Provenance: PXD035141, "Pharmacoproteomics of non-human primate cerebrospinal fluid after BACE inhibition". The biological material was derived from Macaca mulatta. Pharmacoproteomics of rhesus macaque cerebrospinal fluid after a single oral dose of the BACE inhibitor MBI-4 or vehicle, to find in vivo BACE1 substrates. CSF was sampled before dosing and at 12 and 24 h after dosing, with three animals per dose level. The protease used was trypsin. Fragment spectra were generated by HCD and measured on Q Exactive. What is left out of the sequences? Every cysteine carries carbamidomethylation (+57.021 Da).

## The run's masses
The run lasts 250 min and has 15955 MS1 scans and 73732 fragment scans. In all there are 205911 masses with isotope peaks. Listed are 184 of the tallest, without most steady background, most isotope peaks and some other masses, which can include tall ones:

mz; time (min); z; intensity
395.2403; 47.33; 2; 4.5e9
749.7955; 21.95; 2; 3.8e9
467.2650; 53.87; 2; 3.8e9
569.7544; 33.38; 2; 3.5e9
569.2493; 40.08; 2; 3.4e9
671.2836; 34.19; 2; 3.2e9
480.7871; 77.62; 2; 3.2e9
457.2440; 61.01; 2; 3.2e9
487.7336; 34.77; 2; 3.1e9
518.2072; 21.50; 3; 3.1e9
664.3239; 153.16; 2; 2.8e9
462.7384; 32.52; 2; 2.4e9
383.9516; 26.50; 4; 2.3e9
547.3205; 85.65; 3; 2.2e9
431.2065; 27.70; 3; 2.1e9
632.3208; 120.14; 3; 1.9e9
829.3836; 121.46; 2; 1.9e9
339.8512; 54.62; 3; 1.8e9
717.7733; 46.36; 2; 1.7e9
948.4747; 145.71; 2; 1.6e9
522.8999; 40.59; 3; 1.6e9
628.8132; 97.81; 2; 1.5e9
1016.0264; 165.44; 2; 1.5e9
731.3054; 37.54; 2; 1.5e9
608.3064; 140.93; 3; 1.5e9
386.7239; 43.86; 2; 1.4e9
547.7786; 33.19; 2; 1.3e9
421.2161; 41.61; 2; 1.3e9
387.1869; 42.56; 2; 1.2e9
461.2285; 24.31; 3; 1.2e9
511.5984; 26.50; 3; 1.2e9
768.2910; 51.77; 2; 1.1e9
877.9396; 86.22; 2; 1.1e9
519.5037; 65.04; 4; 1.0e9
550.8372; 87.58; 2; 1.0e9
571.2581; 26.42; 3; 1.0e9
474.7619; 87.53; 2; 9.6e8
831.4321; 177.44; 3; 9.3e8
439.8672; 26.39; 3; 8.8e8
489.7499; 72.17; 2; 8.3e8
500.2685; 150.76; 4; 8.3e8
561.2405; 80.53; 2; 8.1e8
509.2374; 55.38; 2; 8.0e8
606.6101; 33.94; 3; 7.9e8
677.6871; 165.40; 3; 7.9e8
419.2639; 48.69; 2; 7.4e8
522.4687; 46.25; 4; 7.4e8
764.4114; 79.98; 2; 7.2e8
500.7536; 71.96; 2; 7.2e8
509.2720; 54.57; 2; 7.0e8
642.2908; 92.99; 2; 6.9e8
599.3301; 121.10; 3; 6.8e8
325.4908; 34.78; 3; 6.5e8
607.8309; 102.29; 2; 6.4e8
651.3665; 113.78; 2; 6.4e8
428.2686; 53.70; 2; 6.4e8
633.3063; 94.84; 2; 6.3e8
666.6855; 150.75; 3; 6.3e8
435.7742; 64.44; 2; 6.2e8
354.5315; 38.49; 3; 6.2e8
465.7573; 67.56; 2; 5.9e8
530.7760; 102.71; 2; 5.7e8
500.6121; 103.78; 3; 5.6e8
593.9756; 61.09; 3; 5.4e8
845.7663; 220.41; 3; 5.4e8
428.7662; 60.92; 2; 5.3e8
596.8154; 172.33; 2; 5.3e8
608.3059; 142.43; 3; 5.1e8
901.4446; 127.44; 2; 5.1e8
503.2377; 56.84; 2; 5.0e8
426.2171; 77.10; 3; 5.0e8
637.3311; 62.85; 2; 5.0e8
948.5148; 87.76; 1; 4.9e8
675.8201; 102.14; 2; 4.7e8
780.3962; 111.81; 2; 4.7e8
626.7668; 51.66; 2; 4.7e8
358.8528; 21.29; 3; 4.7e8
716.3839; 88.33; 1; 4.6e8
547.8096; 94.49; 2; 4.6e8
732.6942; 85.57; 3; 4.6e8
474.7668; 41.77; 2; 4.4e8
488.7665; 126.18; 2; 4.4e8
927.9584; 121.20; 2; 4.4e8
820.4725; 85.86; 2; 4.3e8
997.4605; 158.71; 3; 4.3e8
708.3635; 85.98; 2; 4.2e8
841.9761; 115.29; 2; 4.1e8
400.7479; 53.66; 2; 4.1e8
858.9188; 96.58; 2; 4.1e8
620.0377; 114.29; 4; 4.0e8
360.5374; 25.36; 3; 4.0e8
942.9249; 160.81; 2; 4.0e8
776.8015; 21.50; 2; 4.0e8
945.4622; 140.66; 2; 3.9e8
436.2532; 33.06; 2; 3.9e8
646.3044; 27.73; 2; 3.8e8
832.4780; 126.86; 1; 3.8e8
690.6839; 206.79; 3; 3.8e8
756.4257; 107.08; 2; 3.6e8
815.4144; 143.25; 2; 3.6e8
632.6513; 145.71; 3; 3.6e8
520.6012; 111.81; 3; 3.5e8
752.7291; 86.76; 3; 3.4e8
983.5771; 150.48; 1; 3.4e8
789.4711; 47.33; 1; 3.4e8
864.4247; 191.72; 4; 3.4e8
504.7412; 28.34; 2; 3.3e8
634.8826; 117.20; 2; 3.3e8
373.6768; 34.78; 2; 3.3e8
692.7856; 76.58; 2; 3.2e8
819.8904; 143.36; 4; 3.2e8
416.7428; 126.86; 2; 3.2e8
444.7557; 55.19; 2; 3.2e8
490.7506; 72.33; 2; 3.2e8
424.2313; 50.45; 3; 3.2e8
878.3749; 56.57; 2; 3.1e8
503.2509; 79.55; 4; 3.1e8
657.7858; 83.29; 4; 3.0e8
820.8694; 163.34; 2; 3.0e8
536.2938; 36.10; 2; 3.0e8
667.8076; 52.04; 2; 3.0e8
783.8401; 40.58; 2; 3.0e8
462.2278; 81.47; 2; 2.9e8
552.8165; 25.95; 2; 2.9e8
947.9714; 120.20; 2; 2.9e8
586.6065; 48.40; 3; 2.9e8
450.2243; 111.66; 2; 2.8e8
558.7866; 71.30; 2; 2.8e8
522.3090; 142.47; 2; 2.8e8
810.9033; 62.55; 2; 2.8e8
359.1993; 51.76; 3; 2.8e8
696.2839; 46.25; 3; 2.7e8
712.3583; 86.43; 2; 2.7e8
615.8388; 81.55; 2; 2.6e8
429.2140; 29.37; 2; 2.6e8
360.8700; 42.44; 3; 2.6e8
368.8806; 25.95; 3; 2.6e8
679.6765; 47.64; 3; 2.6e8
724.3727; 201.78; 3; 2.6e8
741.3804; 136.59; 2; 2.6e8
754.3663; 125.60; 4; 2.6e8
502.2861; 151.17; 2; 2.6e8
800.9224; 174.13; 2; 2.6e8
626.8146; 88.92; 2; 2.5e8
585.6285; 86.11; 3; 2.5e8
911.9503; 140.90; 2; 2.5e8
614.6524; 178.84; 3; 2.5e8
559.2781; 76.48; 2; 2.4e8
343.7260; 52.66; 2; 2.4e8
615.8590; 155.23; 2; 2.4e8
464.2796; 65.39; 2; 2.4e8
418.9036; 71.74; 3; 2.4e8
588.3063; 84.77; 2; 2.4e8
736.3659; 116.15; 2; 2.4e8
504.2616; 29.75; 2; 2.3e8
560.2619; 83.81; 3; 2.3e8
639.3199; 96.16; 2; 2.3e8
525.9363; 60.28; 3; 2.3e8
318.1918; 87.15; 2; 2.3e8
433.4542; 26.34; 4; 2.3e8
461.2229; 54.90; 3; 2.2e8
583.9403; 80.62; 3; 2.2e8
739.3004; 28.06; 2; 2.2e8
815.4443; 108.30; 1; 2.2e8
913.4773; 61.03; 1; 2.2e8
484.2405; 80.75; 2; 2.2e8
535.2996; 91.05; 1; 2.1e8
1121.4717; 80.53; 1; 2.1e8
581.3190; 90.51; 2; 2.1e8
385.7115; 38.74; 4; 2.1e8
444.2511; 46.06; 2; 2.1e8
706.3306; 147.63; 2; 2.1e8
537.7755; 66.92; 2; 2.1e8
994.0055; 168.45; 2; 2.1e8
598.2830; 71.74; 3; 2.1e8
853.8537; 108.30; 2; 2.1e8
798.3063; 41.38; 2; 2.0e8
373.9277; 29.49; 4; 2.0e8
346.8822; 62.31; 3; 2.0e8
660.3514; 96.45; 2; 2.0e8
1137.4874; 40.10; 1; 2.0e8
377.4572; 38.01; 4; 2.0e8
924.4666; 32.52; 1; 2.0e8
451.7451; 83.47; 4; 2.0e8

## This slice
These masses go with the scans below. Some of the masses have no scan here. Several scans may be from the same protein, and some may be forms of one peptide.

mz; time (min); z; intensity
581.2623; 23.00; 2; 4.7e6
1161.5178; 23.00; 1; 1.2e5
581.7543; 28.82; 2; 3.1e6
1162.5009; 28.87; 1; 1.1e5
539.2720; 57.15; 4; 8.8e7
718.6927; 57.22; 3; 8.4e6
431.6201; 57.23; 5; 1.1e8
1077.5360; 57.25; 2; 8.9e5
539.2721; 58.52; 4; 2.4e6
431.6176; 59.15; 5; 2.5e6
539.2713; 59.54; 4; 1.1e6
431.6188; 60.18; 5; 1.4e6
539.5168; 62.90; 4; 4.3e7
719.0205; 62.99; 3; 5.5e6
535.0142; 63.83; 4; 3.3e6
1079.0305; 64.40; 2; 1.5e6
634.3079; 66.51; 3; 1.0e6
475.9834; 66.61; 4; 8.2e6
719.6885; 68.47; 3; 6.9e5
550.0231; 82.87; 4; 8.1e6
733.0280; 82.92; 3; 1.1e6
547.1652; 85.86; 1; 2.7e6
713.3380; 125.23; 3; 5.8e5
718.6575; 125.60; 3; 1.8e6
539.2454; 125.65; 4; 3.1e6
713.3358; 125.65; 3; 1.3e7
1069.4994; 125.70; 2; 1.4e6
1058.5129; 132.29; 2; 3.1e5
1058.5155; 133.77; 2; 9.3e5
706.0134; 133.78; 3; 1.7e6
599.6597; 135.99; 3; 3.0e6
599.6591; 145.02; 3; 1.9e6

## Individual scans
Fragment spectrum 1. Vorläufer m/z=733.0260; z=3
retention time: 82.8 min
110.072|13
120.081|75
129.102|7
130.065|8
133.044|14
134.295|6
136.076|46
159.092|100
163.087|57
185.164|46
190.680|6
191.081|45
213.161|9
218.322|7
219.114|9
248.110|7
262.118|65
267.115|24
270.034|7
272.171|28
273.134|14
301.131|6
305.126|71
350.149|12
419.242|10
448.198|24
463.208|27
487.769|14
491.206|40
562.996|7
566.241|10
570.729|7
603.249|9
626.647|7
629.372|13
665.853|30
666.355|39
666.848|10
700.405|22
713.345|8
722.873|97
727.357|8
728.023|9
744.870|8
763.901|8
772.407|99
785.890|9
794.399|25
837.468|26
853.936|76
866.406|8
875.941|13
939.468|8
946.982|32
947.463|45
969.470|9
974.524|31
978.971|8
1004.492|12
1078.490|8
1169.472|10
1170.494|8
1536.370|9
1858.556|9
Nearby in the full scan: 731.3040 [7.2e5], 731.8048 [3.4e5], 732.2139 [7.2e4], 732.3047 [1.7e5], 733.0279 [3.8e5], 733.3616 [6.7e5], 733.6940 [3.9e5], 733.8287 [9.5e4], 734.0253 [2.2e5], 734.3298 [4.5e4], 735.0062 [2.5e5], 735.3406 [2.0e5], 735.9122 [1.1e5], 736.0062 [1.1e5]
Match: [Carbamyl]-FNWYVNGAEVHHAQTKPR
Match probability: 85%
Alternative assignments: something unlisted (15%)
Peak assignments: 272.171 [y2+ +PR], 629.372 [y5+ +QTK], 700.405 [y6+ +A], 837.468 [y7+ +H], 419.242 [y7++], 974.524 [y8+ +H], 487.769 [y8++], 665.853 [y12++], 722.873 [y13++ +N], 772.407 [y14++ +V], 853.936 [y15++ +Y], 946.982 [y16++ +W], 191.081 [b1+ +[Carbamyl]-F], 305.126 [b2+ +N], 491.206 [b3+ +W], 763.901 [y14-NH3++], 163.087 [a1+], 463.208 [a3+], 727.357 [p-NH3+++], 273.134 [NW-CO internal], 301.131 [NW internal], 350.149 [WY internal], 110.072 [imm H], 120.081 [imm F], 136.076 [imm Y], 159.092 [imm W], 666.355 [y12++ M+1]

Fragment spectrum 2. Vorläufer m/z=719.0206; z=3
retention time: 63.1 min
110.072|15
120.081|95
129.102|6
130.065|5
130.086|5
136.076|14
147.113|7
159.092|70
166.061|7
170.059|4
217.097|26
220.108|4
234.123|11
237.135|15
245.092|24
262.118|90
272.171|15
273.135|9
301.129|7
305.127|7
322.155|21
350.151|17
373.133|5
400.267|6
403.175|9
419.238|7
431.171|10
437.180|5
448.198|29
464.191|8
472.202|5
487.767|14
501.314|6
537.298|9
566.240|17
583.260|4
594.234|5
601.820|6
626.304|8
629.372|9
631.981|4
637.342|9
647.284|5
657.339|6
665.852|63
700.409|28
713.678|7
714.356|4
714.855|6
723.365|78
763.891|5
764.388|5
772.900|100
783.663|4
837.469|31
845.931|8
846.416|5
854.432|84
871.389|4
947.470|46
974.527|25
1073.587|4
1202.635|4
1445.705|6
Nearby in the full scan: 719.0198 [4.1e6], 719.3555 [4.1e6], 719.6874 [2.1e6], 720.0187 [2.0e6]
Compared with scan 1, the neutral mass is about 42.02 Da lighter. Recurring here: scan 1's y2+, y5+, y6+, y7+, y7++, y8+, y8++ and y12++.
Match: FNWYVN[Deamidated]GAEVHHAQTKPR
Match probability: 99%
Peak assignments: 272.171 [y2+ +PR], 400.267 [y3+ +K], 501.314 [y4+ +T], 629.372 [y5+ +Q], 700.409 [y6+ +A], 837.469 [y7+ +H], 419.238 [y7++], 974.527 [y8+ +H], 487.767 [y8++], 1073.587 [y9+ +V], 537.298 [y9++], 1202.635 [y10+ +E], 601.820 [y10++], 637.342 [y11++ +A], 665.852 [y12++ +G], 723.365 [y13++ +N[Deamidated]], 772.900 [y14++ +V], 854.432 [y15++ +Y], 947.470 [y16++ +W], 631.981 [y16+++], 262.118 [b2+ +FN], 448.198 [b3+ +W], 657.339 [y12-NH3++], 714.356 [y13-H2O++], 714.855 [y13-NH3++], 763.891 [y14-H2O++], 764.388 [y14-NH3++], 245.092 [b2-NH3+], 431.171 [b3-NH3+], 594.234 [b4-NH3+], 234.123 [a2+], 237.135 [VH internal], 273.135 [NW-CO internal], 301.129 [NW internal], 322.155 [WY-CO internal], 350.151 [WY internal], 373.133 [N[Deamidated]GAE internal], 464.191 [NWY internal], 110.072 [imm H], 120.081 [imm F], 136.076 [imm Y], 159.092 [imm W]

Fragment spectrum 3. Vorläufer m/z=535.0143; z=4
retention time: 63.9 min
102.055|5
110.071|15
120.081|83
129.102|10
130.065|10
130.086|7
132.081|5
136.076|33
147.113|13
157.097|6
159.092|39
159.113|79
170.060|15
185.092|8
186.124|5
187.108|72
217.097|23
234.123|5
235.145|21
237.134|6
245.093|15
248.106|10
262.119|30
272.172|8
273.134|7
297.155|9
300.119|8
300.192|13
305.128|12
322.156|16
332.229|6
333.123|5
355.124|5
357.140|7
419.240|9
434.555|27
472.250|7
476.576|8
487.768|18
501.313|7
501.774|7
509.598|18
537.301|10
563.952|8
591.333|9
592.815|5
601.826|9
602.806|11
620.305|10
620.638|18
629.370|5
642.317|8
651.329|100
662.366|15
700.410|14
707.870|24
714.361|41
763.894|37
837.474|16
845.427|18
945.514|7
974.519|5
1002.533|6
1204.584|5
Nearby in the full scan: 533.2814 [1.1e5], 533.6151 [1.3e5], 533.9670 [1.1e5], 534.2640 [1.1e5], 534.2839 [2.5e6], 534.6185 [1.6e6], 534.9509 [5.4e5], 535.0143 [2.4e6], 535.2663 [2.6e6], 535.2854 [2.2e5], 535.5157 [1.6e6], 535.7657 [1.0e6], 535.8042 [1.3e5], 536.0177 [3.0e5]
Relative to scan 2, the neutral mass is about 18.01 Da lighter. Shared peaks include scan 2's y5+, y6+, y7+, y7++, y8+, y8++, y9++ and y10++. Moved by the same mass, divided by the ion's charge: scan 2's y13++ to 714.361, y14++ to 763.894, y15++ to 845.427.
Match: FNWYVN[Ammonia-loss]GAEVHHAQTKPR
Match probability: 70%
Alternative assignments: something unlisted (30%)
Peak assignments: 272.172 [y2+ +PR], 501.313 [y4+ +TK], 629.370 [y5+ +Q], 700.410 [y6+ +A], 837.474 [y7+ +H], 419.240 [y7++], 974.519 [y8+ +H], 487.768 [y8++], 537.301 [y9++ +V], 601.826 [y10++ +E], 714.361 [y13++ +N[Ammonia-loss]GA], 476.576 [y13+++], 763.894 [y14++ +V], 509.598 [y14+++], 845.427 [y15++ +Y], 563.952 [y15+++], 262.119 [b2+ +FN], 592.815 [y10-H2O++], 245.093 [b2-NH3+], 234.123 [a2+], 237.134 [VH internal], 355.124 [N[Ammonia-loss]GAE internal], 102.055 [imm E], 110.071 [imm H], 120.081 [imm F], 136.076 [imm Y], 159.092 [imm W]

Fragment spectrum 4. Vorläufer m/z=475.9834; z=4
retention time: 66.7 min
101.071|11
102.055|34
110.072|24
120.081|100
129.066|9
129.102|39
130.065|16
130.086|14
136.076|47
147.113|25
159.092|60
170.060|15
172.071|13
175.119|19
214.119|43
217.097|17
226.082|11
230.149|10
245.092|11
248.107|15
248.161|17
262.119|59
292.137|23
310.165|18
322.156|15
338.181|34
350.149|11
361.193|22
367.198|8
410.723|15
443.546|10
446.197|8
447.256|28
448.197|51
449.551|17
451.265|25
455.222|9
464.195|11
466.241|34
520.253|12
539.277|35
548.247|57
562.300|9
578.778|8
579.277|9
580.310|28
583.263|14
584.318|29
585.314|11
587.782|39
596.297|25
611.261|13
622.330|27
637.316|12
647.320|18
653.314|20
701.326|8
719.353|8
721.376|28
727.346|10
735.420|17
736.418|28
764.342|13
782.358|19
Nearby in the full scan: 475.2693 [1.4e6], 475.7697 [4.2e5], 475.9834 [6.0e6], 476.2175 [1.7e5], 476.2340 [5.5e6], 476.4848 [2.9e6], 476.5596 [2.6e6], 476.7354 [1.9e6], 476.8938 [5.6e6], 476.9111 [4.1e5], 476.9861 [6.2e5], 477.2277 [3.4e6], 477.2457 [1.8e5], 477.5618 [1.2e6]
Compared with scan 2, the neutral mass is about 254.14 Da lighter. Recurring here: scan 2's b2+ and b3+. Moved by the same mass, divided by the ion's charge: scan 2's y13++ to 596.297 (y11++ here).
Match: FNWYVNGAEVHHAQTK
Match probability: 99%
Peak assignments: 147.113 [y1+ +K], 248.161 [y2+ +T], 447.256 [y4+ +AQ], 584.318 [y5+ +H], 721.376 [y6+ +H], 361.193 [y6++], 410.723 [y7++ +V], 539.277 [y10++ +GAE], 596.297 [y11++ +N], 262.119 [b2+ +FN], 448.197 [b3+ +W], 611.261 [b4+ +Y], 129.102 [y1-H2O+], 130.086 [y1-NH3+], 230.149 [y2-H2O+], 466.241 [y8-H2O++], 587.782 [y11-NH3++], 637.316 [y12-NH3++], 245.092 [b2-NH3+], 583.263 [a4+], 129.066 [GA internal], 172.071 [NG internal], 214.119 [VN internal], 322.156 [WY-CO internal], 350.149 [WY internal], 464.195 [NWY internal], 101.071 [imm Q], 102.055 [imm E], 110.072 [imm H], 120.081 [imm F], 136.076 [imm Y], 159.092 [imm W]

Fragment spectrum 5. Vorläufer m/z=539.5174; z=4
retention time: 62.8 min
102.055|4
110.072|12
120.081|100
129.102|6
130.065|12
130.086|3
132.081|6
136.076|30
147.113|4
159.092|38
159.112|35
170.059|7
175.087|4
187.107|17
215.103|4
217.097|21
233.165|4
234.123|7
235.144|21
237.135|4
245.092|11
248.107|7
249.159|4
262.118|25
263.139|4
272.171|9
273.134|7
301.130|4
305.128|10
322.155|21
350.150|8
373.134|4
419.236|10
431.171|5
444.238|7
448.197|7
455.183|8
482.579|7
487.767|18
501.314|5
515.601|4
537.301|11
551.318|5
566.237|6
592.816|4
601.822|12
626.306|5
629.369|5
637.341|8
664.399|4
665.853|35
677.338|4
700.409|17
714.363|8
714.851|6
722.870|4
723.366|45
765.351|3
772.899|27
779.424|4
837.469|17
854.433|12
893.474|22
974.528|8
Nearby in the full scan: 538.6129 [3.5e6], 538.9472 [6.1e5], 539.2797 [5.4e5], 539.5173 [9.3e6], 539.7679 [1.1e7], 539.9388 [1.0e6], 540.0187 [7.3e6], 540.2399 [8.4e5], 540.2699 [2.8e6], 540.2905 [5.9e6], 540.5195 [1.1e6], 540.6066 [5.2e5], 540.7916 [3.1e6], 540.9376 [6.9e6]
Same neutral mass as scan 2, at another charge and at about the same time. The peaks in common include scan 2's y8++, y9++, y10++, y11++, y12++, y13++, y14++ and y15++.
Match: FNWYVN[Deamidated]GAEVHHAQTKPR
Match probability: 99%
Peak assignments: 272.171 [y2+ +PR], 501.314 [y4+ +TK], 629.369 [y5+ +Q], 700.409 [y6+ +A], 837.469 [y7+ +H], 419.236 [y7++], 974.528 [y8+ +H], 487.767 [y8++], 537.301 [y9++ +V], 601.822 [y10++ +E], 637.341 [y11++ +A], 665.853 [y12++ +G], 444.238 [y12+++], 723.366 [y13++ +N[Deamidated]], 482.579 [y13+++], 772.899 [y14++ +V], 515.601 [y14+++], 854.433 [y15++ +Y], 262.118 [b2+ +FN], 448.197 [b3+ +W], 592.816 [y10-H2O++], 714.363 [y13-H2O++], 714.851 [y13-NH3++], 245.092 [b2-NH3+], 431.171 [b3-NH3+], 234.123 [a2+], 187.107 [VN[Deamidated]-CO internal], 215.103 [VN[Deamidated] internal], 235.144 [YV-CO internal], 237.135 [VH internal], 263.139 [YV internal], 273.134 [NW-CO internal], 301.130 [NW internal], 322.155 [WY-CO internal], 350.150 [WY internal], 373.134 [N[Deamidated]GAE internal], 102.055 [imm E], 110.072 [imm H], 120.081 [imm F], 136.076 [imm Y], 159.092 [imm W]

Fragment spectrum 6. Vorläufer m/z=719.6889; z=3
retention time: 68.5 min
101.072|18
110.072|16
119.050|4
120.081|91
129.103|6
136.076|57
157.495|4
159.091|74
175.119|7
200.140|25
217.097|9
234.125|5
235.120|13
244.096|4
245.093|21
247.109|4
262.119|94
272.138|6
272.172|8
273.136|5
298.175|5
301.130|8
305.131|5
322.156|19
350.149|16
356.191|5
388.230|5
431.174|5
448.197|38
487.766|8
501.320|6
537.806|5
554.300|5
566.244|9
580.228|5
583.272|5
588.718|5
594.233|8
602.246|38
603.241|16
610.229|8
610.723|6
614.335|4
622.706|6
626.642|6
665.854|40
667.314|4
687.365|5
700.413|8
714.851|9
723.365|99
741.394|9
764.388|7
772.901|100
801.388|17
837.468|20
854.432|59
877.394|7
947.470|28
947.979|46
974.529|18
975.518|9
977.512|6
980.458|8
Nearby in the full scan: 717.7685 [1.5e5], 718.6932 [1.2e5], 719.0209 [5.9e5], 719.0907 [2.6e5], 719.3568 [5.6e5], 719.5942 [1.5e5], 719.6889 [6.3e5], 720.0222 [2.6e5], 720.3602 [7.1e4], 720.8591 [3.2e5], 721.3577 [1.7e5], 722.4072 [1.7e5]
Match: FNWYVN[Deamidated]GAEVHHAQTKPR via the M+2 peak
Match probability: 90%
Peak assignments: 175.119 [y1+ +R], 272.172 [y2+ +P], 501.320 [y4+ +TK], 700.413 [y6+ +AQ], 837.468 [y7+ +H], 974.529 [y8+ +H], 487.766 [y8++], 665.854 [y12++], 723.365 [y13++ +N[Deamidated]], 772.901 [y14++ +V], 854.432 [y15++ +Y], 947.470 [y16++ +W], 262.119 [b2+ +FN], 448.197 [b3+ +W], 714.851 [y13-NH3++], 764.388 [y14-NH3++], 245.093 [b2-NH3+], 431.174 [b3-NH3+], 594.233 [b4-NH3+], 234.125 [a2+], 273.136 [NW-CO internal], 301.130 [NW internal], 322.156 [WY-CO internal], 350.149 [WY internal], 101.072 [imm Q], 110.072 [imm H], 120.081 [imm F], 136.076 [imm Y], 159.091 [imm W], 947.979 [y16++ M+1]

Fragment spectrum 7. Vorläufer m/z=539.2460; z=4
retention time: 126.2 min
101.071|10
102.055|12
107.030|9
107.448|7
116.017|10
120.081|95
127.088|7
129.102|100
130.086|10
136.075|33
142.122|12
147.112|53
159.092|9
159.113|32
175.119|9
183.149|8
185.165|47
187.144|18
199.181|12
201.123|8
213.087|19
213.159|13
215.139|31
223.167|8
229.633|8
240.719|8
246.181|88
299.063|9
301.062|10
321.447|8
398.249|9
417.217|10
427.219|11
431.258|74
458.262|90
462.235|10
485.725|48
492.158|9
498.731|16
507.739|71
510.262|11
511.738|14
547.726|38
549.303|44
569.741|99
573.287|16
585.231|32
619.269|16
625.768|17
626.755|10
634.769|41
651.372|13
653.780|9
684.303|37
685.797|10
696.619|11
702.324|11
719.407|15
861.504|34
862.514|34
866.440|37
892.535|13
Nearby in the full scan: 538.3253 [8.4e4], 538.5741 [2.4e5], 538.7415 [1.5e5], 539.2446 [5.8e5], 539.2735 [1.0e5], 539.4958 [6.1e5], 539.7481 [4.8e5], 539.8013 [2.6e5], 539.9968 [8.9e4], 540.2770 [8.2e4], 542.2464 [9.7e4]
Match: TPEVTCVVVDVSQEDPDVK + a calcium ion in place of two protons (+37.947 Da) (site open)
Match probability: 90%
Peak assignments: 147.112 [y1+ +K], 246.181 [y2+ +V], 458.262 [y4+ +PD], 229.633 [y4++], 573.287 [y5+ +D], 702.324 [y6+ +E], 585.231 [y10++], 634.769 [y11++ +V], 684.303 [y12++ +V], 427.219 [b4+], 129.102 [y1-H2O+], 130.086 [y1-NH3+], 625.768 [y11-H2O++], 101.071 [imm Q], 102.055 [imm E]

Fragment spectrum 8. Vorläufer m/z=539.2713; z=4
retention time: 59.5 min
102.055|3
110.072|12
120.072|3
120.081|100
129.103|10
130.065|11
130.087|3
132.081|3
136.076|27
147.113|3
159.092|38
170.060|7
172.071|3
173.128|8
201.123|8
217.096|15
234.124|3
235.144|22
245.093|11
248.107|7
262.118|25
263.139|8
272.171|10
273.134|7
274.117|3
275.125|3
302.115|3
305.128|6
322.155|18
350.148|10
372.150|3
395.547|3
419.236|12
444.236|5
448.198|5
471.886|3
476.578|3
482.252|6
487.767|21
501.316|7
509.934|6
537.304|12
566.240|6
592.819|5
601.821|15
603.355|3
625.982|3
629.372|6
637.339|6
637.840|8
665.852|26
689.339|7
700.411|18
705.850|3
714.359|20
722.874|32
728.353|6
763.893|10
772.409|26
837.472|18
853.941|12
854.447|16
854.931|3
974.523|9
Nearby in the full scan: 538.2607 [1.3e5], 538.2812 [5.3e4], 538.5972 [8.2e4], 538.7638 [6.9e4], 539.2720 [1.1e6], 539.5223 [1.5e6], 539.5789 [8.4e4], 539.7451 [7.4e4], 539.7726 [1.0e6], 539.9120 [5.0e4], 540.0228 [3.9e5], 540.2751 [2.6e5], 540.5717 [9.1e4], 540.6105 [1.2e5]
Relative to scan 2, the neutral mass is about 0.98 Da lighter. Recurring here: that scan's y7+, y7++, y8+, y8++, y9++, y10++, y11++ and y12++. Shifted by that mass, divided by the ion's charge: that scan's y13++ to 722.874, y14++ to 772.409, y15++ to 853.941.
Match: FNWYVNGAEVHHAQTKPR
Match probability: 99%
Peak assignments: 272.171 [y2+ +PR], 501.316 [y4+ +TK], 629.372 [y5+ +Q], 700.411 [y6+ +A], 837.472 [y7+ +H], 419.236 [y7++], 974.523 [y8+ +H], 487.767 [y8++], 537.304 [y9++ +V], 601.821 [y10++ +E], 637.339 [y11++ +A], 665.852 [y12++ +G], 444.236 [y12+++], 722.874 [y13++ +N], 482.252 [y13+++], 772.409 [y14++ +V], 853.941 [y15++ +Y], 262.118 [b2+ +FN], 448.198 [b3+ +W], 592.819 [y10-H2O++], 714.359 [y13-NH3++], 763.893 [y14-NH3++], 245.093 [b2-NH3+], 234.124 [a2+], 172.071 [NG internal], 235.144 [YV-CO internal], 263.139 [YV internal], 275.125 [HH internal], 322.155 [WY-CO internal], 350.148 [WY internal], 372.150 [NGAE internal], 102.055 [imm E], 110.072 [imm H], 120.081 [imm F], 136.076 [imm Y], 159.092 [imm W], 637.840 [y11++ M+1], 854.447 [y15++ M+1]

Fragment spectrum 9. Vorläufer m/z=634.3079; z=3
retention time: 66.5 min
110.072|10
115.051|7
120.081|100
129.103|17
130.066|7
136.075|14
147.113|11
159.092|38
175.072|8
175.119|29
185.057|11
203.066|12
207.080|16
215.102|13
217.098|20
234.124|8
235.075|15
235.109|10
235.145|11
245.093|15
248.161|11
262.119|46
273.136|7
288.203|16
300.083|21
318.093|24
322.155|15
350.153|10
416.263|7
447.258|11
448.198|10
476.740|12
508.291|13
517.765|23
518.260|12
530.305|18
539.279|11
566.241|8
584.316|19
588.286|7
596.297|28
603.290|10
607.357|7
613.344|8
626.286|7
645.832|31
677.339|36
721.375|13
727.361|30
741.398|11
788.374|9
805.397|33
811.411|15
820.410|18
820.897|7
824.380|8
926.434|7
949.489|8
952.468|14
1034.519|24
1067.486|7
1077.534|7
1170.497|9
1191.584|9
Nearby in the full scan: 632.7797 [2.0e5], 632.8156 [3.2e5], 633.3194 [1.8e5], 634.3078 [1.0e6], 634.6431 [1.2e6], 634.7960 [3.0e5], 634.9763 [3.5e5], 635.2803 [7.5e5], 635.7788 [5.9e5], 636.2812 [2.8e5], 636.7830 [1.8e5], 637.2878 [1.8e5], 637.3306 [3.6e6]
Same neutral mass as scan 4, at another charge and at about the same time. The peaks in common include scan 4's b3+, y1+, y2+, y4+, y5+, y6+, y10++ and y11++.
Match: FNWYVNGAEVHHAQTK
Match probability: 99%
Peak assignments: 147.113 [y1+ +K], 248.161 [y2+ +T], 447.258 [y4+ +AQ], 584.316 [y5+ +H], 721.375 [y6+ +H], 949.489 [y8+ +EV], 539.279 [y10++ +GA], 1191.584 [y11+ +N], 596.297 [y11++], 645.832 [y12++ +V], 727.361 [y13++ +Y], 820.410 [y14++ +W], 262.119 [b2+ +FN], 448.198 [b3+ +W], 824.380 [b6+ +YVN], 129.103 [y1-H2O+], 245.093 [b2-NH3+], 234.124 [a2+], 322.155 [WY-CO internal], 350.153 [WY internal], 110.072 [imm H], 120.081 [imm F], 136.075 [imm Y], 159.092 [imm W]

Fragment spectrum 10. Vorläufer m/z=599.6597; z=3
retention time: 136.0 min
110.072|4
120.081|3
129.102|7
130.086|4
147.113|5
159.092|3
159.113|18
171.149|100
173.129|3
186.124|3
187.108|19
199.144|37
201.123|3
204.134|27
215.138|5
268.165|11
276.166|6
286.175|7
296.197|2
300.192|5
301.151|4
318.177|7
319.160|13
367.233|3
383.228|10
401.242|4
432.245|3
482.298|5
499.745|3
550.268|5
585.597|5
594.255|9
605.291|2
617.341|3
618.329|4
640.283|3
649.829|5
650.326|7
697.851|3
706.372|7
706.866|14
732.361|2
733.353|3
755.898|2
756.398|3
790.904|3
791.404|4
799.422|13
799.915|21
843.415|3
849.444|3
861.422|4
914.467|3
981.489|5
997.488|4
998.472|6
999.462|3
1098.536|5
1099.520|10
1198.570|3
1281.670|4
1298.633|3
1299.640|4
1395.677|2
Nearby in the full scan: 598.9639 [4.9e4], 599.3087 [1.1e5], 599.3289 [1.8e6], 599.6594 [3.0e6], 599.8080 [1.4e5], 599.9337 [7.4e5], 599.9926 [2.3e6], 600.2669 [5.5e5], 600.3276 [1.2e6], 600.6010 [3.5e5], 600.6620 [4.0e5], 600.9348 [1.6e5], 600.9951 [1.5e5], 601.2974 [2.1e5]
Match: VVSVLTVTHQDWLN[Deamidated]GK
Match probability: 90%
Peak assignments: 147.113 [y1+ +K], 204.134 [y2+ +G], 319.160 [y3+ +N[Deamidated]], 432.245 [y4+ +L], 618.329 [y5+ +W], 733.353 [y6+ +D], 861.422 [y7+ +Q], 998.472 [y8+ +H], 499.745 [y8++], 1099.520 [y9+ +T], 550.268 [y9++], 1198.570 [y10+ +V], 1299.640 [y11+ +T], 650.326 [y11++], 706.866 [y12++ +L], 756.398 [y13++ +V], 799.915 [y14++ +S], 849.444 [y15++ +V], 199.144 [b2+ +VV], 286.175 [b3+ +S], 129.102 [y1-H2O+], 130.086 [y1-NH3+], 186.124 [y2-H2O+], 187.108 [y2-NH3+], 301.151 [y5-NH3++], 843.415 [y7-H2O+], 1395.677 [y12-NH3+], 697.851 [y12-H2O++], 790.904 [y14-H2O++], 791.404 [y14-NH3++], 268.165 [b3-H2O+], 367.233 [b4-H2O+], 171.149 [a2+], 173.129 [TV-CO internal], 201.123 [TV internal], 215.138 [LT internal], 300.192 [SVL internal], 401.242 [SVLT internal], 110.072 [imm H], 159.092 [imm W]

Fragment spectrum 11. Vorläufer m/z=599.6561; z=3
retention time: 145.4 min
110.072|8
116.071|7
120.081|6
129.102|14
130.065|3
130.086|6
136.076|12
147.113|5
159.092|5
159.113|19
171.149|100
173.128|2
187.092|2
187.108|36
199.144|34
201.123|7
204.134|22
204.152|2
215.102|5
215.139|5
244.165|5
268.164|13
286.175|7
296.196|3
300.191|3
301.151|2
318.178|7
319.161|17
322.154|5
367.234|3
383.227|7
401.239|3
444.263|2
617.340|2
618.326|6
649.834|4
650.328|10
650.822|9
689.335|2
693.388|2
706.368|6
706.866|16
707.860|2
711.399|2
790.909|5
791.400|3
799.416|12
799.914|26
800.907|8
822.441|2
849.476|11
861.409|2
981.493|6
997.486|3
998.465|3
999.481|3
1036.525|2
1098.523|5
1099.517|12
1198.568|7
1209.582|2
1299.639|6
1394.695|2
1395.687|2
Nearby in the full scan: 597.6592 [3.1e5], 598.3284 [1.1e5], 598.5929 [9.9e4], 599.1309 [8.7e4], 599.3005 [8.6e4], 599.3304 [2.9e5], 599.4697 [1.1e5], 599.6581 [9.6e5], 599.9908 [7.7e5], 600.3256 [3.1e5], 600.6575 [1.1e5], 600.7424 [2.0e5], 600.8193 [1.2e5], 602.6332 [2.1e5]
The same precursor as scan 10, but 9 min later. The peaks in common include scan 10's y7+, y8+, y9+, y10+, y11+, y11++, y12++ and y14++.
Match: VVSVLTVTHQDWLN[Deamidated]GK
Match probability: 95%
Peak assignments: 147.113 [y1+ +K], 204.134 [y2+ +G], 319.161 [y3+ +N[Deamidated]], 618.326 [y5+ +WL], 861.409 [y7+ +QD], 998.465 [y8+ +H], 1099.517 [y9+ +T], 1198.568 [y10+ +V], 1299.639 [y11+ +T], 650.328 [y11++], 706.866 [y12++ +L], 799.914 [y14++ +SV], 199.144 [b2+ +VV], 286.175 [b3+ +S], 129.102 [y1-H2O+], 130.086 [y1-NH3+], 187.108 [y2-NH3+], 301.151 [y5-NH3++], 1394.695 [y12-H2O+], 1395.687 [y12-NH3+], 790.909 [y14-H2O++], 791.400 [y14-NH3++], 268.164 [b3-H2O+], 367.234 [b4-H2O+], 171.149 [a2+], 173.128 [TV-CO internal], 201.123 [TV internal], 215.139 [LT internal], 300.191 [SVL internal], 401.239 [SVLT internal], 110.072 [imm H], 159.092 [imm W]

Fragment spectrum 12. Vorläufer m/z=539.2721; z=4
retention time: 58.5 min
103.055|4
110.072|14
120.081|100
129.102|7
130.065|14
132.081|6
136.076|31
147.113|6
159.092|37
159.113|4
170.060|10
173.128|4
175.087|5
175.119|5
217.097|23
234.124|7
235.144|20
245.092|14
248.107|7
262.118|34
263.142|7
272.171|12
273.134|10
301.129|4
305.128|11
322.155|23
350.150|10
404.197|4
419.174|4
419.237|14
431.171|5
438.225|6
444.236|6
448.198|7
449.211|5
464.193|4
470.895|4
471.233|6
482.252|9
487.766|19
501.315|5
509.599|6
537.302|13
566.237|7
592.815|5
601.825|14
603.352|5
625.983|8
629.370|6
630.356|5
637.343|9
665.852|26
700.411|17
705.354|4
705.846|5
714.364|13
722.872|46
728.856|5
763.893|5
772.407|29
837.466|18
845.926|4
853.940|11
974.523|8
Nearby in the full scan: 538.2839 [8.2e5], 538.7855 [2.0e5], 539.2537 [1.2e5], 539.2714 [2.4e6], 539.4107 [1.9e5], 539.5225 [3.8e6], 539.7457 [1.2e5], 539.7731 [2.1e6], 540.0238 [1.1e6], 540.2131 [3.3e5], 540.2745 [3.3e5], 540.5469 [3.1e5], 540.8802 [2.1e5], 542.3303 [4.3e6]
The same precursor as scan 8. Recurring here: that scan's y10++, y11++, y12++, y12+++, y13++, y13+++, y14++ and y15++.
Match: FNWYVNGAEVHHAQTKPR
Match probability: 99%
Peak assignments: 175.119 [y1+ +R], 272.171 [y2+ +P], 501.315 [y4+ +TK], 629.370 [y5+ +Q], 700.411 [y6+ +A], 837.466 [y7+ +H], 419.237 [y7++], 974.523 [y8+ +H], 487.766 [y8++], 537.302 [y9++ +V], 601.825 [y10++ +E], 637.343 [y11++ +A], 665.852 [y12++ +G], 444.236 [y12+++], 722.872 [y13++ +N], 482.252 [y13+++], 772.407 [y14++ +V], 853.940 [y15++ +Y], 262.118 [b2+ +FN], 448.198 [b3+ +W], 592.815 [y10-H2O++], 714.364 [y13-NH3++], 763.893 [y14-NH3++], 245.092 [b2-NH3+], 431.171 [b3-NH3+], 234.124 [a2+], 273.134 [NW-CO internal], 301.129 [NW internal], 322.155 [WY-CO internal], 350.150 [WY internal], 464.193 [NWY internal], 110.072 [imm H], 120.081 [imm F], 136.076 [imm Y], 159.092 [imm W]

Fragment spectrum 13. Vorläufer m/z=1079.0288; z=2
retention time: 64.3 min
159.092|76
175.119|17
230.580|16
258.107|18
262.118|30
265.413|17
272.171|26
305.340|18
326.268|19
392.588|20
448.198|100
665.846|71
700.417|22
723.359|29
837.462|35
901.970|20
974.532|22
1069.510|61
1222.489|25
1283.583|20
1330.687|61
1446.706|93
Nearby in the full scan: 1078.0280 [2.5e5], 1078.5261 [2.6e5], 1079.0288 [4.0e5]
Match: FNWYVN[Deamidated]GAEVHHAQTKPR via the M+2 peak
Match probability: 90%
Peak assignments: 175.119 [y1+ +R], 272.171 [y2+ +P], 700.417 [y6+], 837.462 [y7+ +H], 974.532 [y8+ +H], 1330.687 [y12+], 665.846 [y12++], 723.359 [y13++ +N[Deamidated]], 262.118 [b2+ +FN], 448.198 [b3+ +W], 1069.510 [p-NH3++], 258.107 [GAE internal], 159.092 [imm W]

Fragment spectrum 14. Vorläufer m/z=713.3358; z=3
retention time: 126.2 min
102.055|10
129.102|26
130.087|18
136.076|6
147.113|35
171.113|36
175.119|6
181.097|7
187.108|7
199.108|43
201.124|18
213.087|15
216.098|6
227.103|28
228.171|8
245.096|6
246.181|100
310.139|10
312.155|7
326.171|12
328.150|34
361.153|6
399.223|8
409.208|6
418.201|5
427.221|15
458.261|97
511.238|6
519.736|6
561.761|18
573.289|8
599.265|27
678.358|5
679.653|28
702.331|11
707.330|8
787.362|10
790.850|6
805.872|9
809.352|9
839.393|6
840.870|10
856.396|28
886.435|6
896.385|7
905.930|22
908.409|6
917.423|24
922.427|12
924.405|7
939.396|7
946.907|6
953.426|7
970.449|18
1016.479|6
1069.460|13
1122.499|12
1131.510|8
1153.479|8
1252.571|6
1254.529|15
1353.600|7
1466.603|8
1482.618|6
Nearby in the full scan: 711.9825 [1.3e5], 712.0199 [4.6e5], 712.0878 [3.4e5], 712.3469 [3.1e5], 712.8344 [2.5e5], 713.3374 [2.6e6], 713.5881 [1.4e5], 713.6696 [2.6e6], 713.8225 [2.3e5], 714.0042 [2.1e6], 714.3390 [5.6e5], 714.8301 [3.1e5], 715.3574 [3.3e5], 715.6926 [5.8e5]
Against scan 7, this peptide measures about 15.97 Da lighter. The peaks in common include scan 7's b4+, y1+, y2+, y4+, y5+ and y6+.
Match: TPEVTCVVVDVSQEDPDVK with a sodium ion in place of a proton (+21.982 Da); the site is not settled
Match probability: 90%
Peak assignments: 147.113 [y1+ +K], 246.181 [y2+ +V], 458.261 [y4+ +PD], 573.289 [y5+ +D], 702.331 [y6+ +E], 917.423 [y8+ +SQ], 1016.479 [y9+ +V], 1252.571 [y11+ +VD[Cation:Na]], 805.872 [y14++ +CVV], 856.396 [y15++ +T], 905.930 [y16++ +V], 970.449 [y17++ +E], 679.653 [y18+++ +P], 199.108 [b2+ +TP], 328.150 [b3+ +E], 427.221 [b4+ +V], 787.362 [b7+ +TCV], 886.435 [b8+ +V], 1122.499 [b10+ +VD[Cation:Na]], 129.102 [y1-H2O+], 130.087 [y1-NH3+], 228.171 [y2-H2O+], 181.097 [b2-H2O+], 310.139 [b3-H2O+], 409.208 [b4-H2O+], 171.113 [a2+], 399.223 [a4+], 707.330 [p-H2O+++], 187.108 [VS internal], 201.124 [VT internal], 213.087 [DP internal], 216.098 [SQ internal], 227.103 [PE internal], 312.155 [PDV internal], 326.171 [PEV internal], 361.153 [VTC internal], 102.055 [imm E]

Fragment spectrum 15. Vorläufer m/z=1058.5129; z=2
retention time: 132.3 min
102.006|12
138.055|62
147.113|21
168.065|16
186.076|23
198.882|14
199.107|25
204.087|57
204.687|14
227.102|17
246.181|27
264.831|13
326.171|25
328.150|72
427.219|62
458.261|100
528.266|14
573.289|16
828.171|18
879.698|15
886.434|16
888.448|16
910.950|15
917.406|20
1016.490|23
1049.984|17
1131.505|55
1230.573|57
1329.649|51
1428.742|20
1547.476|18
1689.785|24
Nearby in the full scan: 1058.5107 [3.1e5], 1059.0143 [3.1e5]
Compared with scan 14, the neutral mass is about 21.97 Da lighter. Recurring here: scan 14's b3+, b4+, b8+, y1+, y2+, y4+, y5+ and y9+. Shifted by that mass: scan 14's y11+ to 1230.573.
Match: TPEVTCVVVDVSQEDPDVK
Match probability: 99%
Peak assignments: 147.113 [y1+ +K], 246.181 [y2+ +V], 458.261 [y4+ +PD], 573.289 [y5+ +D], 1016.490 [y9+], 1131.505 [y10+ +D], 1230.573 [y11+ +V], 1329.649 [y12+ +V], 1689.785 [y15+ +TCV], 199.107 [b2+ +TP], 328.150 [b3+ +E], 427.219 [b4+ +V], 528.266 [b5+ +T], 886.434 [b8+ +CVV], 1049.984 [p-NH3++], 227.102 [PE internal], 326.171 [PEV internal]

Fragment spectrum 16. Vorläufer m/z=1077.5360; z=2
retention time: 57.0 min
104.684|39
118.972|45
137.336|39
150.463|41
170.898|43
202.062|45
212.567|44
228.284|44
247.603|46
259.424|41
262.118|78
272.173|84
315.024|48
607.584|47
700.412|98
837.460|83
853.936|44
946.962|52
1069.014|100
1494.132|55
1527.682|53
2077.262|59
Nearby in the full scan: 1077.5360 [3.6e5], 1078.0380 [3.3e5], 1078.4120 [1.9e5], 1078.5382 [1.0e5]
The same neutral mass as scan 8, at another charge, but 3 min earlier. Shared peaks include scan 8's b2+, y2+, y6+, y7+ and y15++.
Match: FNWYVNGAEVHHAQTKPR
Match probability: 90%
Peak assignments: 272.173 [y2+ +PR], 700.412 [y6+], 837.460 [y7+ +H], 853.936 [y15++], 946.962 [y16++ +W], 262.118 [b2+ +FN], 1069.014 [p-NH3++]

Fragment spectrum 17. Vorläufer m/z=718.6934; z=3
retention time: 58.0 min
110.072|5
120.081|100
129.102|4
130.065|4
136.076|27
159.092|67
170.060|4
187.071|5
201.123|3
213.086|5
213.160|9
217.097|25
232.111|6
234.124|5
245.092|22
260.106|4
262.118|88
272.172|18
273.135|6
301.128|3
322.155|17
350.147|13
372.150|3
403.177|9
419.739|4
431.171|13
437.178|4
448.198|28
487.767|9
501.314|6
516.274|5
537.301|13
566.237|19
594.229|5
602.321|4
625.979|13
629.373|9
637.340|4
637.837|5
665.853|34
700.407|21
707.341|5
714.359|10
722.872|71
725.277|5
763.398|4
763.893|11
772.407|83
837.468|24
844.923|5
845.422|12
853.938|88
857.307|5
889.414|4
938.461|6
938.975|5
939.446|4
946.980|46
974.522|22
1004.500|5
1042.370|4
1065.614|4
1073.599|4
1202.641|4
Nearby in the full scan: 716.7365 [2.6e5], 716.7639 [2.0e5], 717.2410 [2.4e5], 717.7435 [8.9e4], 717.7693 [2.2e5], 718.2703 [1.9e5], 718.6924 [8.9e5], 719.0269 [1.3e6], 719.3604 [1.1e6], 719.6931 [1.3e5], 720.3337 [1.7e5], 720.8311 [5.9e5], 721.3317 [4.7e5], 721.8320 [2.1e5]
The same neutral mass as scan 12, at another charge. Shared peaks include that scan's y8+, y8++, y9++, y11++, y12++, y13++, y14++ and y15++.
Match: FNWYVNGAEVHHAQTKPR
Match probability: 99%
Peak assignments: 272.172 [y2+ +PR], 501.314 [y4+ +TK], 629.373 [y5+ +Q], 700.407 [y6+ +A], 837.468 [y7+ +H], 974.522 [y8+ +H], 487.767 [y8++], 1073.599 [y9+ +V], 537.301 [y9++], 1202.641 [y10+ +E], 637.340 [y11++ +A], 665.853 [y12++ +G], 722.872 [y13++ +N], 772.407 [y14++ +V], 853.938 [y15++ +Y], 946.980 [y16++ +W], 262.118 [b2+ +FN], 448.198 [b3+ +W], 714.359 [y13-NH3++], 763.398 [y14-H2O++], 763.893 [y14-NH3++], 845.422 [y15-NH3++], 938.461 [y16-NH3++], 245.092 [b2-NH3+], 431.171 [b3-NH3+], 594.229 [b4-NH3+], 234.124 [a2+], 273.135 [NW-CO internal], 301.128 [NW internal], 322.155 [WY-CO internal], 350.147 [WY internal], 372.150 [NGAE internal], 110.072 [imm H], 120.081 [imm F], 136.076 [imm Y], 159.092 [imm W], 637.837 [y11++ M+1]

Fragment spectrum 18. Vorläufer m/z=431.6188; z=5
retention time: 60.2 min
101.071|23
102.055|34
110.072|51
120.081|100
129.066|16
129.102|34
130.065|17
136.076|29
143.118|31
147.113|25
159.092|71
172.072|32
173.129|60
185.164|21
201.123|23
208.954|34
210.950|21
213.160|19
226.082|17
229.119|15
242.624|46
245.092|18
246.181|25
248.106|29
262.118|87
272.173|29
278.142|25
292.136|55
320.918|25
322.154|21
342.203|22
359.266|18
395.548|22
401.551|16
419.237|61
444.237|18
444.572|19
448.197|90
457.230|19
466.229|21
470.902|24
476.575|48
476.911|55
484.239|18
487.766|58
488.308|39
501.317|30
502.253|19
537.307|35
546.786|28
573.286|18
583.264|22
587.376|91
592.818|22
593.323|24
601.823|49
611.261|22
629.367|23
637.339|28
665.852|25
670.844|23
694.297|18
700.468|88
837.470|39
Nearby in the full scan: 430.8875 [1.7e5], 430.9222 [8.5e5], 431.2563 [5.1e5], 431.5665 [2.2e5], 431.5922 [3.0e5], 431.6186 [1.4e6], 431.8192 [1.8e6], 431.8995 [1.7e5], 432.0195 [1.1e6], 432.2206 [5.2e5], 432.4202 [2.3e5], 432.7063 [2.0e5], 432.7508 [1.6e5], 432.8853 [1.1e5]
Same neutral mass as scan 16, in a different charge state, but 3 min later. The peaks in common include that scan's b2+, y2+ and y7+.
Match: FNWYVNGAEVHHAQTKPR
Match probability: 99%
Peak assignments: 272.173 [y2+ +PR], 501.317 [y4+ +TK], 629.367 [y5+ +Q], 837.470 [y7+ +HA], 419.237 [y7++], 487.766 [y8++ +H], 537.307 [y9++ +V], 601.823 [y10++ +E], 401.551 [y10+++], 637.339 [y11++ +A], 665.852 [y12++ +G], 444.237 [y12+++], 262.118 [b2+ +FN], 448.197 [b3+ +W], 611.261 [b4+ +Y], 592.818 [y10-H2O++], 245.092 [b2-NH3+], 583.264 [a4+], 129.066 [GA internal], 172.072 [NG internal], 201.123 [EV-CO internal], 229.119 [EV internal], 101.071 [imm Q], 102.055 [imm E], 110.072 [imm H], 120.081 [imm F], 136.076 [imm Y], 159.092 [imm W], 444.572 [y12+++ M+1], 593.323 [y10-H2O++ M+1]

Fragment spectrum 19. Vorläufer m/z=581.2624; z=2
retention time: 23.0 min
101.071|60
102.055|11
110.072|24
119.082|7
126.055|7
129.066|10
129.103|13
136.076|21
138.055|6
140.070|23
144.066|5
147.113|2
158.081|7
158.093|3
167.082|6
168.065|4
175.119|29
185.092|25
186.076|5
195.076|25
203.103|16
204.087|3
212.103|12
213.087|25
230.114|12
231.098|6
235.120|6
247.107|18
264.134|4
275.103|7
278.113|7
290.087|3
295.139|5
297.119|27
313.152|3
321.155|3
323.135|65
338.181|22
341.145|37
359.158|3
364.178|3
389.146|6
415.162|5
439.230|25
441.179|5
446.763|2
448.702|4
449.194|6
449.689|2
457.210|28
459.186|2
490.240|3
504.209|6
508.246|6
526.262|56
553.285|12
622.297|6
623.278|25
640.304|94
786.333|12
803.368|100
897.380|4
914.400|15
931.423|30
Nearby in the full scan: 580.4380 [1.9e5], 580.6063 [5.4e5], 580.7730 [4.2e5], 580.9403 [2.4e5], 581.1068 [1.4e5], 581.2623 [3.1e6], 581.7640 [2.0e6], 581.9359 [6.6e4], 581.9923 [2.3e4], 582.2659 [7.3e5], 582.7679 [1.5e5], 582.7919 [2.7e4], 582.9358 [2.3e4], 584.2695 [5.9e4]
Match: ETQYNSTYR
Match probability: 99%
Peak assignments: 175.119 [y1+ +R], 338.181 [y2+ +Y], 439.230 [y3+ +T], 526.262 [y4+ +S], 640.304 [y5+ +N], 803.368 [y6+ +Y], 931.423 [y7+ +Q], 231.098 [b2+ +ET], 359.158 [b3+ +Q], 158.093 [y1-NH3+], 321.155 [y2-NH3+], 508.246 [y4-H2O+], 622.297 [y5-H2O+], 623.278 [y5-NH3+], 914.400 [y7-NH3+], 457.210 [y7-H2O++], 213.087 [b2-H2O+], 341.145 [b3-H2O+], 504.209 [b4-H2O+], 102.055 [a1+], 203.103 [a2+], 212.103 [TQ-H2O internal], 230.114 [TQ internal], 278.113 [YN internal], 101.071 [imm Q], 136.076 [imm Y]

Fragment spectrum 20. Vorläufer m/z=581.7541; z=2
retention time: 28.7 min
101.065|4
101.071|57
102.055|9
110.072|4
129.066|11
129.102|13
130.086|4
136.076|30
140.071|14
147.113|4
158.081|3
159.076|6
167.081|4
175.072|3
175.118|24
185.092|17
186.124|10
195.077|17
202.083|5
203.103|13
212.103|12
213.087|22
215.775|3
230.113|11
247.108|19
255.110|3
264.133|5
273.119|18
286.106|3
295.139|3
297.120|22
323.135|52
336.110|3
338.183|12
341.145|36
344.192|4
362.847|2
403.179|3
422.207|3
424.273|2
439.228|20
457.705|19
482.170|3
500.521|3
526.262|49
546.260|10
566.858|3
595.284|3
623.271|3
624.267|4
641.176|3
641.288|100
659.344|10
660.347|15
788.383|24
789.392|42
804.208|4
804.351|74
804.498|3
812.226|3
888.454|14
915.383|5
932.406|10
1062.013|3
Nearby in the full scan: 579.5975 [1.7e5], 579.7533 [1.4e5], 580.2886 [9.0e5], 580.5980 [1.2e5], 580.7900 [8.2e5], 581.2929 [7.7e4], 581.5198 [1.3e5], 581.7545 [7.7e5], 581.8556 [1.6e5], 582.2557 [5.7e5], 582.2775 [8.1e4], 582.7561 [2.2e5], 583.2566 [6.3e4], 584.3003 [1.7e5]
Against scan 19, this peptide measures about 0.98 Da heavier. Recurring here: scan 19's y1+, y2+, y3+ and y4+. Shifted by that mass: that scan's y5+ to 641.288, y6+ to 804.351, y7+ to 932.406.
Match: ETQYN[Deamidated]STYR
Match probability: 99%
Peak assignments: 175.118 [y1+ +R], 338.183 [y2+ +Y], 439.228 [y3+ +T], 526.262 [y4+ +S], 641.288 [y5+ +N[Deamidated]], 804.351 [y6+ +Y], 932.406 [y7+ +Q], 422.207 [y3-NH3+], 623.271 [y5-H2O+], 624.267 [y5-NH3+], 915.383 [y7-NH3+], 457.705 [y7-H2O++], 213.087 [b2-H2O+], 341.145 [b3-H2O+], 102.055 [a1+], 203.103 [a2+], 212.103 [TQ-H2O internal], 230.113 [TQ internal], 101.071 [imm Q], 136.076 [imm Y]

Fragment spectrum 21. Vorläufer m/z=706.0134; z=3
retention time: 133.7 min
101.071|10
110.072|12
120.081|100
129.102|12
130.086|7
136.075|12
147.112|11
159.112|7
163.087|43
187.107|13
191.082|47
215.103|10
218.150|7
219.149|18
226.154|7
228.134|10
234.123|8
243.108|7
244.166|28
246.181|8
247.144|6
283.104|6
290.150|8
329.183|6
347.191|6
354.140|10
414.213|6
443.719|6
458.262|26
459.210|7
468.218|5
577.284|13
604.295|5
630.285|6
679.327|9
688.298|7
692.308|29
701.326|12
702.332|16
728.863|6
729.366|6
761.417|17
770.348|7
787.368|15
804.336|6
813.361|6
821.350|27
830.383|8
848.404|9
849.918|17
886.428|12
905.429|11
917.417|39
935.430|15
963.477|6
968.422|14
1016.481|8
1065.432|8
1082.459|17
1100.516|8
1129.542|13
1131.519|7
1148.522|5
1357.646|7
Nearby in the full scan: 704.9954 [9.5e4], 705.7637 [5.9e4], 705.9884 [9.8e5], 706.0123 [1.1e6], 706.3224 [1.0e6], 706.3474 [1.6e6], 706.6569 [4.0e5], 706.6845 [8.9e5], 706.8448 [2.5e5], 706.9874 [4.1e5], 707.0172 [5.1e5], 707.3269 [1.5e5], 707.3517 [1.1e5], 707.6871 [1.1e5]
The same neutral mass as scan 15, at another charge. Recurring here: that scan's b8+, y1+, y2+, y4+, y9+ and y10+.
Match: TPEVTCVVVDVSQEDPDVK
Match probability: 90%
Peak assignments: 147.112 [y1+ +K], 246.181 [y2+ +V], 458.262 [y4+ +PD], 702.332 [y6+ +ED], 830.383 [y7+ +Q], 917.417 [y8+ +S], 459.210 [y8++], 1016.481 [y9+ +V], 1131.519 [y10+ +D], 688.298 [b6+], 787.368 [b7+ +V], 886.428 [b8+ +V], 1100.516 [b10+ +VD], 129.102 [y1-H2O+], 130.086 [y1-NH3+], 813.361 [y7-NH3+], 101.071 [imm Q]
Probable second peptide in the scan: LYHSEAFSVNFEDTEEAK (3+), giving 218.150 [y2+], 347.191 [y3+], 414.213 [b3+], 577.284 [y5+], 630.285 [b5+], 692.308 [y6+], 701.326 [b6+], 821.350 [y7+], 968.422 [y8+], 1082.459 [y9+]

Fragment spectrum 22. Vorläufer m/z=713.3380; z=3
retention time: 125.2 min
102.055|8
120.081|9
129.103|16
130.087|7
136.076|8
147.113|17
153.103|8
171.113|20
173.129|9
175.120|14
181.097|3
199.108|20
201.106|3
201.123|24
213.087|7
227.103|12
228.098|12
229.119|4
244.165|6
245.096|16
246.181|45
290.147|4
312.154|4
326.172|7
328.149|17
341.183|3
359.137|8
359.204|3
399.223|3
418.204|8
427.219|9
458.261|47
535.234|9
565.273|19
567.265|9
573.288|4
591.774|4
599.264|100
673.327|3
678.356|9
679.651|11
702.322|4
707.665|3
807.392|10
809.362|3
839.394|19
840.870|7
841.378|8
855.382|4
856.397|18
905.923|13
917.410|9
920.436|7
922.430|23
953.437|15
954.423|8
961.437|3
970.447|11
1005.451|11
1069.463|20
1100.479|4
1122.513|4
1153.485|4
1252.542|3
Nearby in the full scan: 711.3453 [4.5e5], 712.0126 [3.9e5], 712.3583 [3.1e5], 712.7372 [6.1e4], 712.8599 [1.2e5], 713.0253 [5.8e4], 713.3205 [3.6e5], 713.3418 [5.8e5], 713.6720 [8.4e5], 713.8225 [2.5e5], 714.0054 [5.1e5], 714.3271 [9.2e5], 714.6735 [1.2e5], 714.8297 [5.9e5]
The same precursor as scan 14. The peaks in common include scan 14's y4+, y5+, y6+, y8+, y15++, y16++, y17++ and y18+++.
Match: TPEVTCVVVDVSQEDPDVK plus a sodium ion in place of a proton (+21.982 Da), site not determined
Match probability: 90%
Peak assignments: 147.113 [y1+ +K], 246.181 [y2+ +V], 458.261 [y4+ +PD], 573.288 [y5+ +D], 702.322 [y6+ +E], 917.410 [y8+ +SQ], 1153.485 [y10+ +D[Cation:Na]V], 856.397 [y15++], 905.923 [y16++ +V], 970.447 [y17++ +E], 679.651 [y18+++ +P], 199.108 [b2+ +TP], 328.149 [b3+ +E], 427.219 [b4+ +V], 1122.513 [b10+], 129.103 [y1-H2O+], 130.087 [y1-NH3+], 961.437 [y17-H2O++], 181.097 [b2-H2O+], 171.113 [a2+], 399.223 [a4+], 707.665 [p-NH3+++], 312.154 [PDV internal], 326.172 [PEV internal], 102.055 [imm E]

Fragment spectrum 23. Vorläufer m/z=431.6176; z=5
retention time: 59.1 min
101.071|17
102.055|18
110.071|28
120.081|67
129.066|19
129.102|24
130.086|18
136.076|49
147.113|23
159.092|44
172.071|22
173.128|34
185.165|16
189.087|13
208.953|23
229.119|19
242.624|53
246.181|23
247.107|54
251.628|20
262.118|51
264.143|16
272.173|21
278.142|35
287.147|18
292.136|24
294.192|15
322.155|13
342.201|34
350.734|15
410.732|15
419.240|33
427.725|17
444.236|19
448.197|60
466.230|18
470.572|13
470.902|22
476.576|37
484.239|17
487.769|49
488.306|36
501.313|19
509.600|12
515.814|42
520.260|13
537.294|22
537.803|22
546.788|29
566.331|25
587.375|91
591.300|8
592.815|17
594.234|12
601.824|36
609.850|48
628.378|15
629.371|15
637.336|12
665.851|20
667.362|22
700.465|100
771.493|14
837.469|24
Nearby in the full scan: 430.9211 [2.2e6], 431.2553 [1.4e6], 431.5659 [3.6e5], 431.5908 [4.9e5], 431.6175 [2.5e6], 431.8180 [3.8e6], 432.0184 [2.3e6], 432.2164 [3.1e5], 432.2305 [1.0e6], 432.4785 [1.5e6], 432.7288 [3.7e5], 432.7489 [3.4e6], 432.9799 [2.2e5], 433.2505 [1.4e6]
Same neutral mass as scan 8, at another charge and at about the same time. The peaks in common include scan 8's y7+, y7++, y8++, y9++, y10++, y11++, y12++ and y12+++.
Match: FNWYVNGAEVHHAQTKPR
Match probability: 99%
Peak assignments: 272.173 [y2+ +PR], 501.313 [y4+ +TK], 629.371 [y5+ +Q], 837.469 [y7+ +HA], 419.240 [y7++], 487.769 [y8++ +H], 537.294 [y9++ +V], 601.824 [y10++ +E], 637.336 [y11++ +A], 665.851 [y12++ +G], 444.236 [y12+++], 262.118 [b2+ +FN], 448.197 [b3+ +W], 592.815 [y10-H2O++], 594.234 [b4-NH3+], 101.071 [imm Q], 102.055 [imm E], 110.071 [imm H], 120.081 [imm F], 136.076 [imm Y], 159.092 [imm W]

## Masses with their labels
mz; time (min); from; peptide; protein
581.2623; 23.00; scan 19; ETQYNSTYR; IGHG1
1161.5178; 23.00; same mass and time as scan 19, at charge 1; ETQYNSTYR; IGHG1
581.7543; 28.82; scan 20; ETQYN[Deamidated]STYR; IGHG1
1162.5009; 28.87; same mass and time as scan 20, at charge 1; ETQYN[Deamidated]STYR; IGHG1
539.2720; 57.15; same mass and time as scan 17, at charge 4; FNWYVNGAEVHHAQTKPR; IGHG1
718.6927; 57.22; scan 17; FNWYVNGAEVHHAQTKPR; IGHG1
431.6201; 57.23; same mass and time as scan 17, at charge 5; FNWYVNGAEVHHAQTKPR; IGHG1
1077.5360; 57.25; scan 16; FNWYVNGAEVHHAQTKPR; IGHG1
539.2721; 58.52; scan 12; FNWYVNGAEVHHAQTKPR; IGHG1
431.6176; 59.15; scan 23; FNWYVNGAEVHHAQTKPR; IGHG1
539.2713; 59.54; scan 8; FNWYVNGAEVHHAQTKPR; IGHG1
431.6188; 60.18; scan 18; FNWYVNGAEVHHAQTKPR; IGHG1
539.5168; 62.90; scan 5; FNWYVN[Deamidated]GAEVHHAQTKPR; IGHG1
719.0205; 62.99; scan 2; FNWYVN[Deamidated]GAEVHHAQTKPR; IGHG1
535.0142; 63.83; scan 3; FNWYVN[Ammonia-loss]GAEVHHAQTKPR (uncertain); IGHG1, if the peptide is right
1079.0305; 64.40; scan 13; FNWYVN[Deamidated]GAEVHHAQTKPR via the M+2 peak; IGHG1
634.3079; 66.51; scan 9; FNWYVNGAEVHHAQTK; IGHG1
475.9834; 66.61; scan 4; FNWYVNGAEVHHAQTK; IGHG1
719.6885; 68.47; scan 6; FNWYVN[Deamidated]GAEVHHAQTKPR via the M+2 peak; IGHG1
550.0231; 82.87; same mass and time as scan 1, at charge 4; [Carbamyl]-FNWYVNGAEVHHAQTKPR; IGHG1
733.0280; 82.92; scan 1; [Carbamyl]-FNWYVNGAEVHHAQTKPR; IGHG1
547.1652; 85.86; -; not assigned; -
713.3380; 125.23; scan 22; TPEVTCVVVDVSQEDPDVK and a sodium ion in place of a proton (+21.982 Da), position not fixed by the fragments; IGHG1
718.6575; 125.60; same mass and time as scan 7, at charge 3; TPEVTCVVVDVSQEDPDVK and a calcium ion in place of two protons (+37.947 Da), position not fixed by the fragments; IGHG1
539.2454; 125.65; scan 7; TPEVTCVVVDVSQEDPDVK with a calcium ion in place of two protons (+37.947 Da) (unlocalised); IGHG1
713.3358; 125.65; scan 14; TPEVTCVVVDVSQEDPDVK with a sodium ion in place of a proton (+21.982 Da) (unlocalised); IGHG1
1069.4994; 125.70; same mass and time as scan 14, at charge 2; TPEVTCVVVDVSQEDPDVK + a sodium ion in place of a proton (+21.982 Da) (site open); IGHG1
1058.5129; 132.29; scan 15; TPEVTCVVVDVSQEDPDVK; IGHG1
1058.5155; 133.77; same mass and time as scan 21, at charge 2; TPEVTCVVVDVSQEDPDVK; IGHG1
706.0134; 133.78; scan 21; TPEVTCVVVDVSQEDPDVK; IGHG1
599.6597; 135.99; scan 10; VVSVLTVTHQDWLN[Deamidated]GK; IGHG1
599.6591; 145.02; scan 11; VVSVLTVTHQDWLN[Deamidated]GK; IGHG1

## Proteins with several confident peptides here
- Scans 1, 2, 4, 5, 6, 7, 8, 9, 10, 11, 12, 13, 14, 15, 16, 17, 18, 19, 20, 21, 22 and 23: 5 peptides of IGHG1*03 (IGHG1, A0AA48P936). These scans cover residues 141-202 of its 332 residues. Scan 3 may belong here too.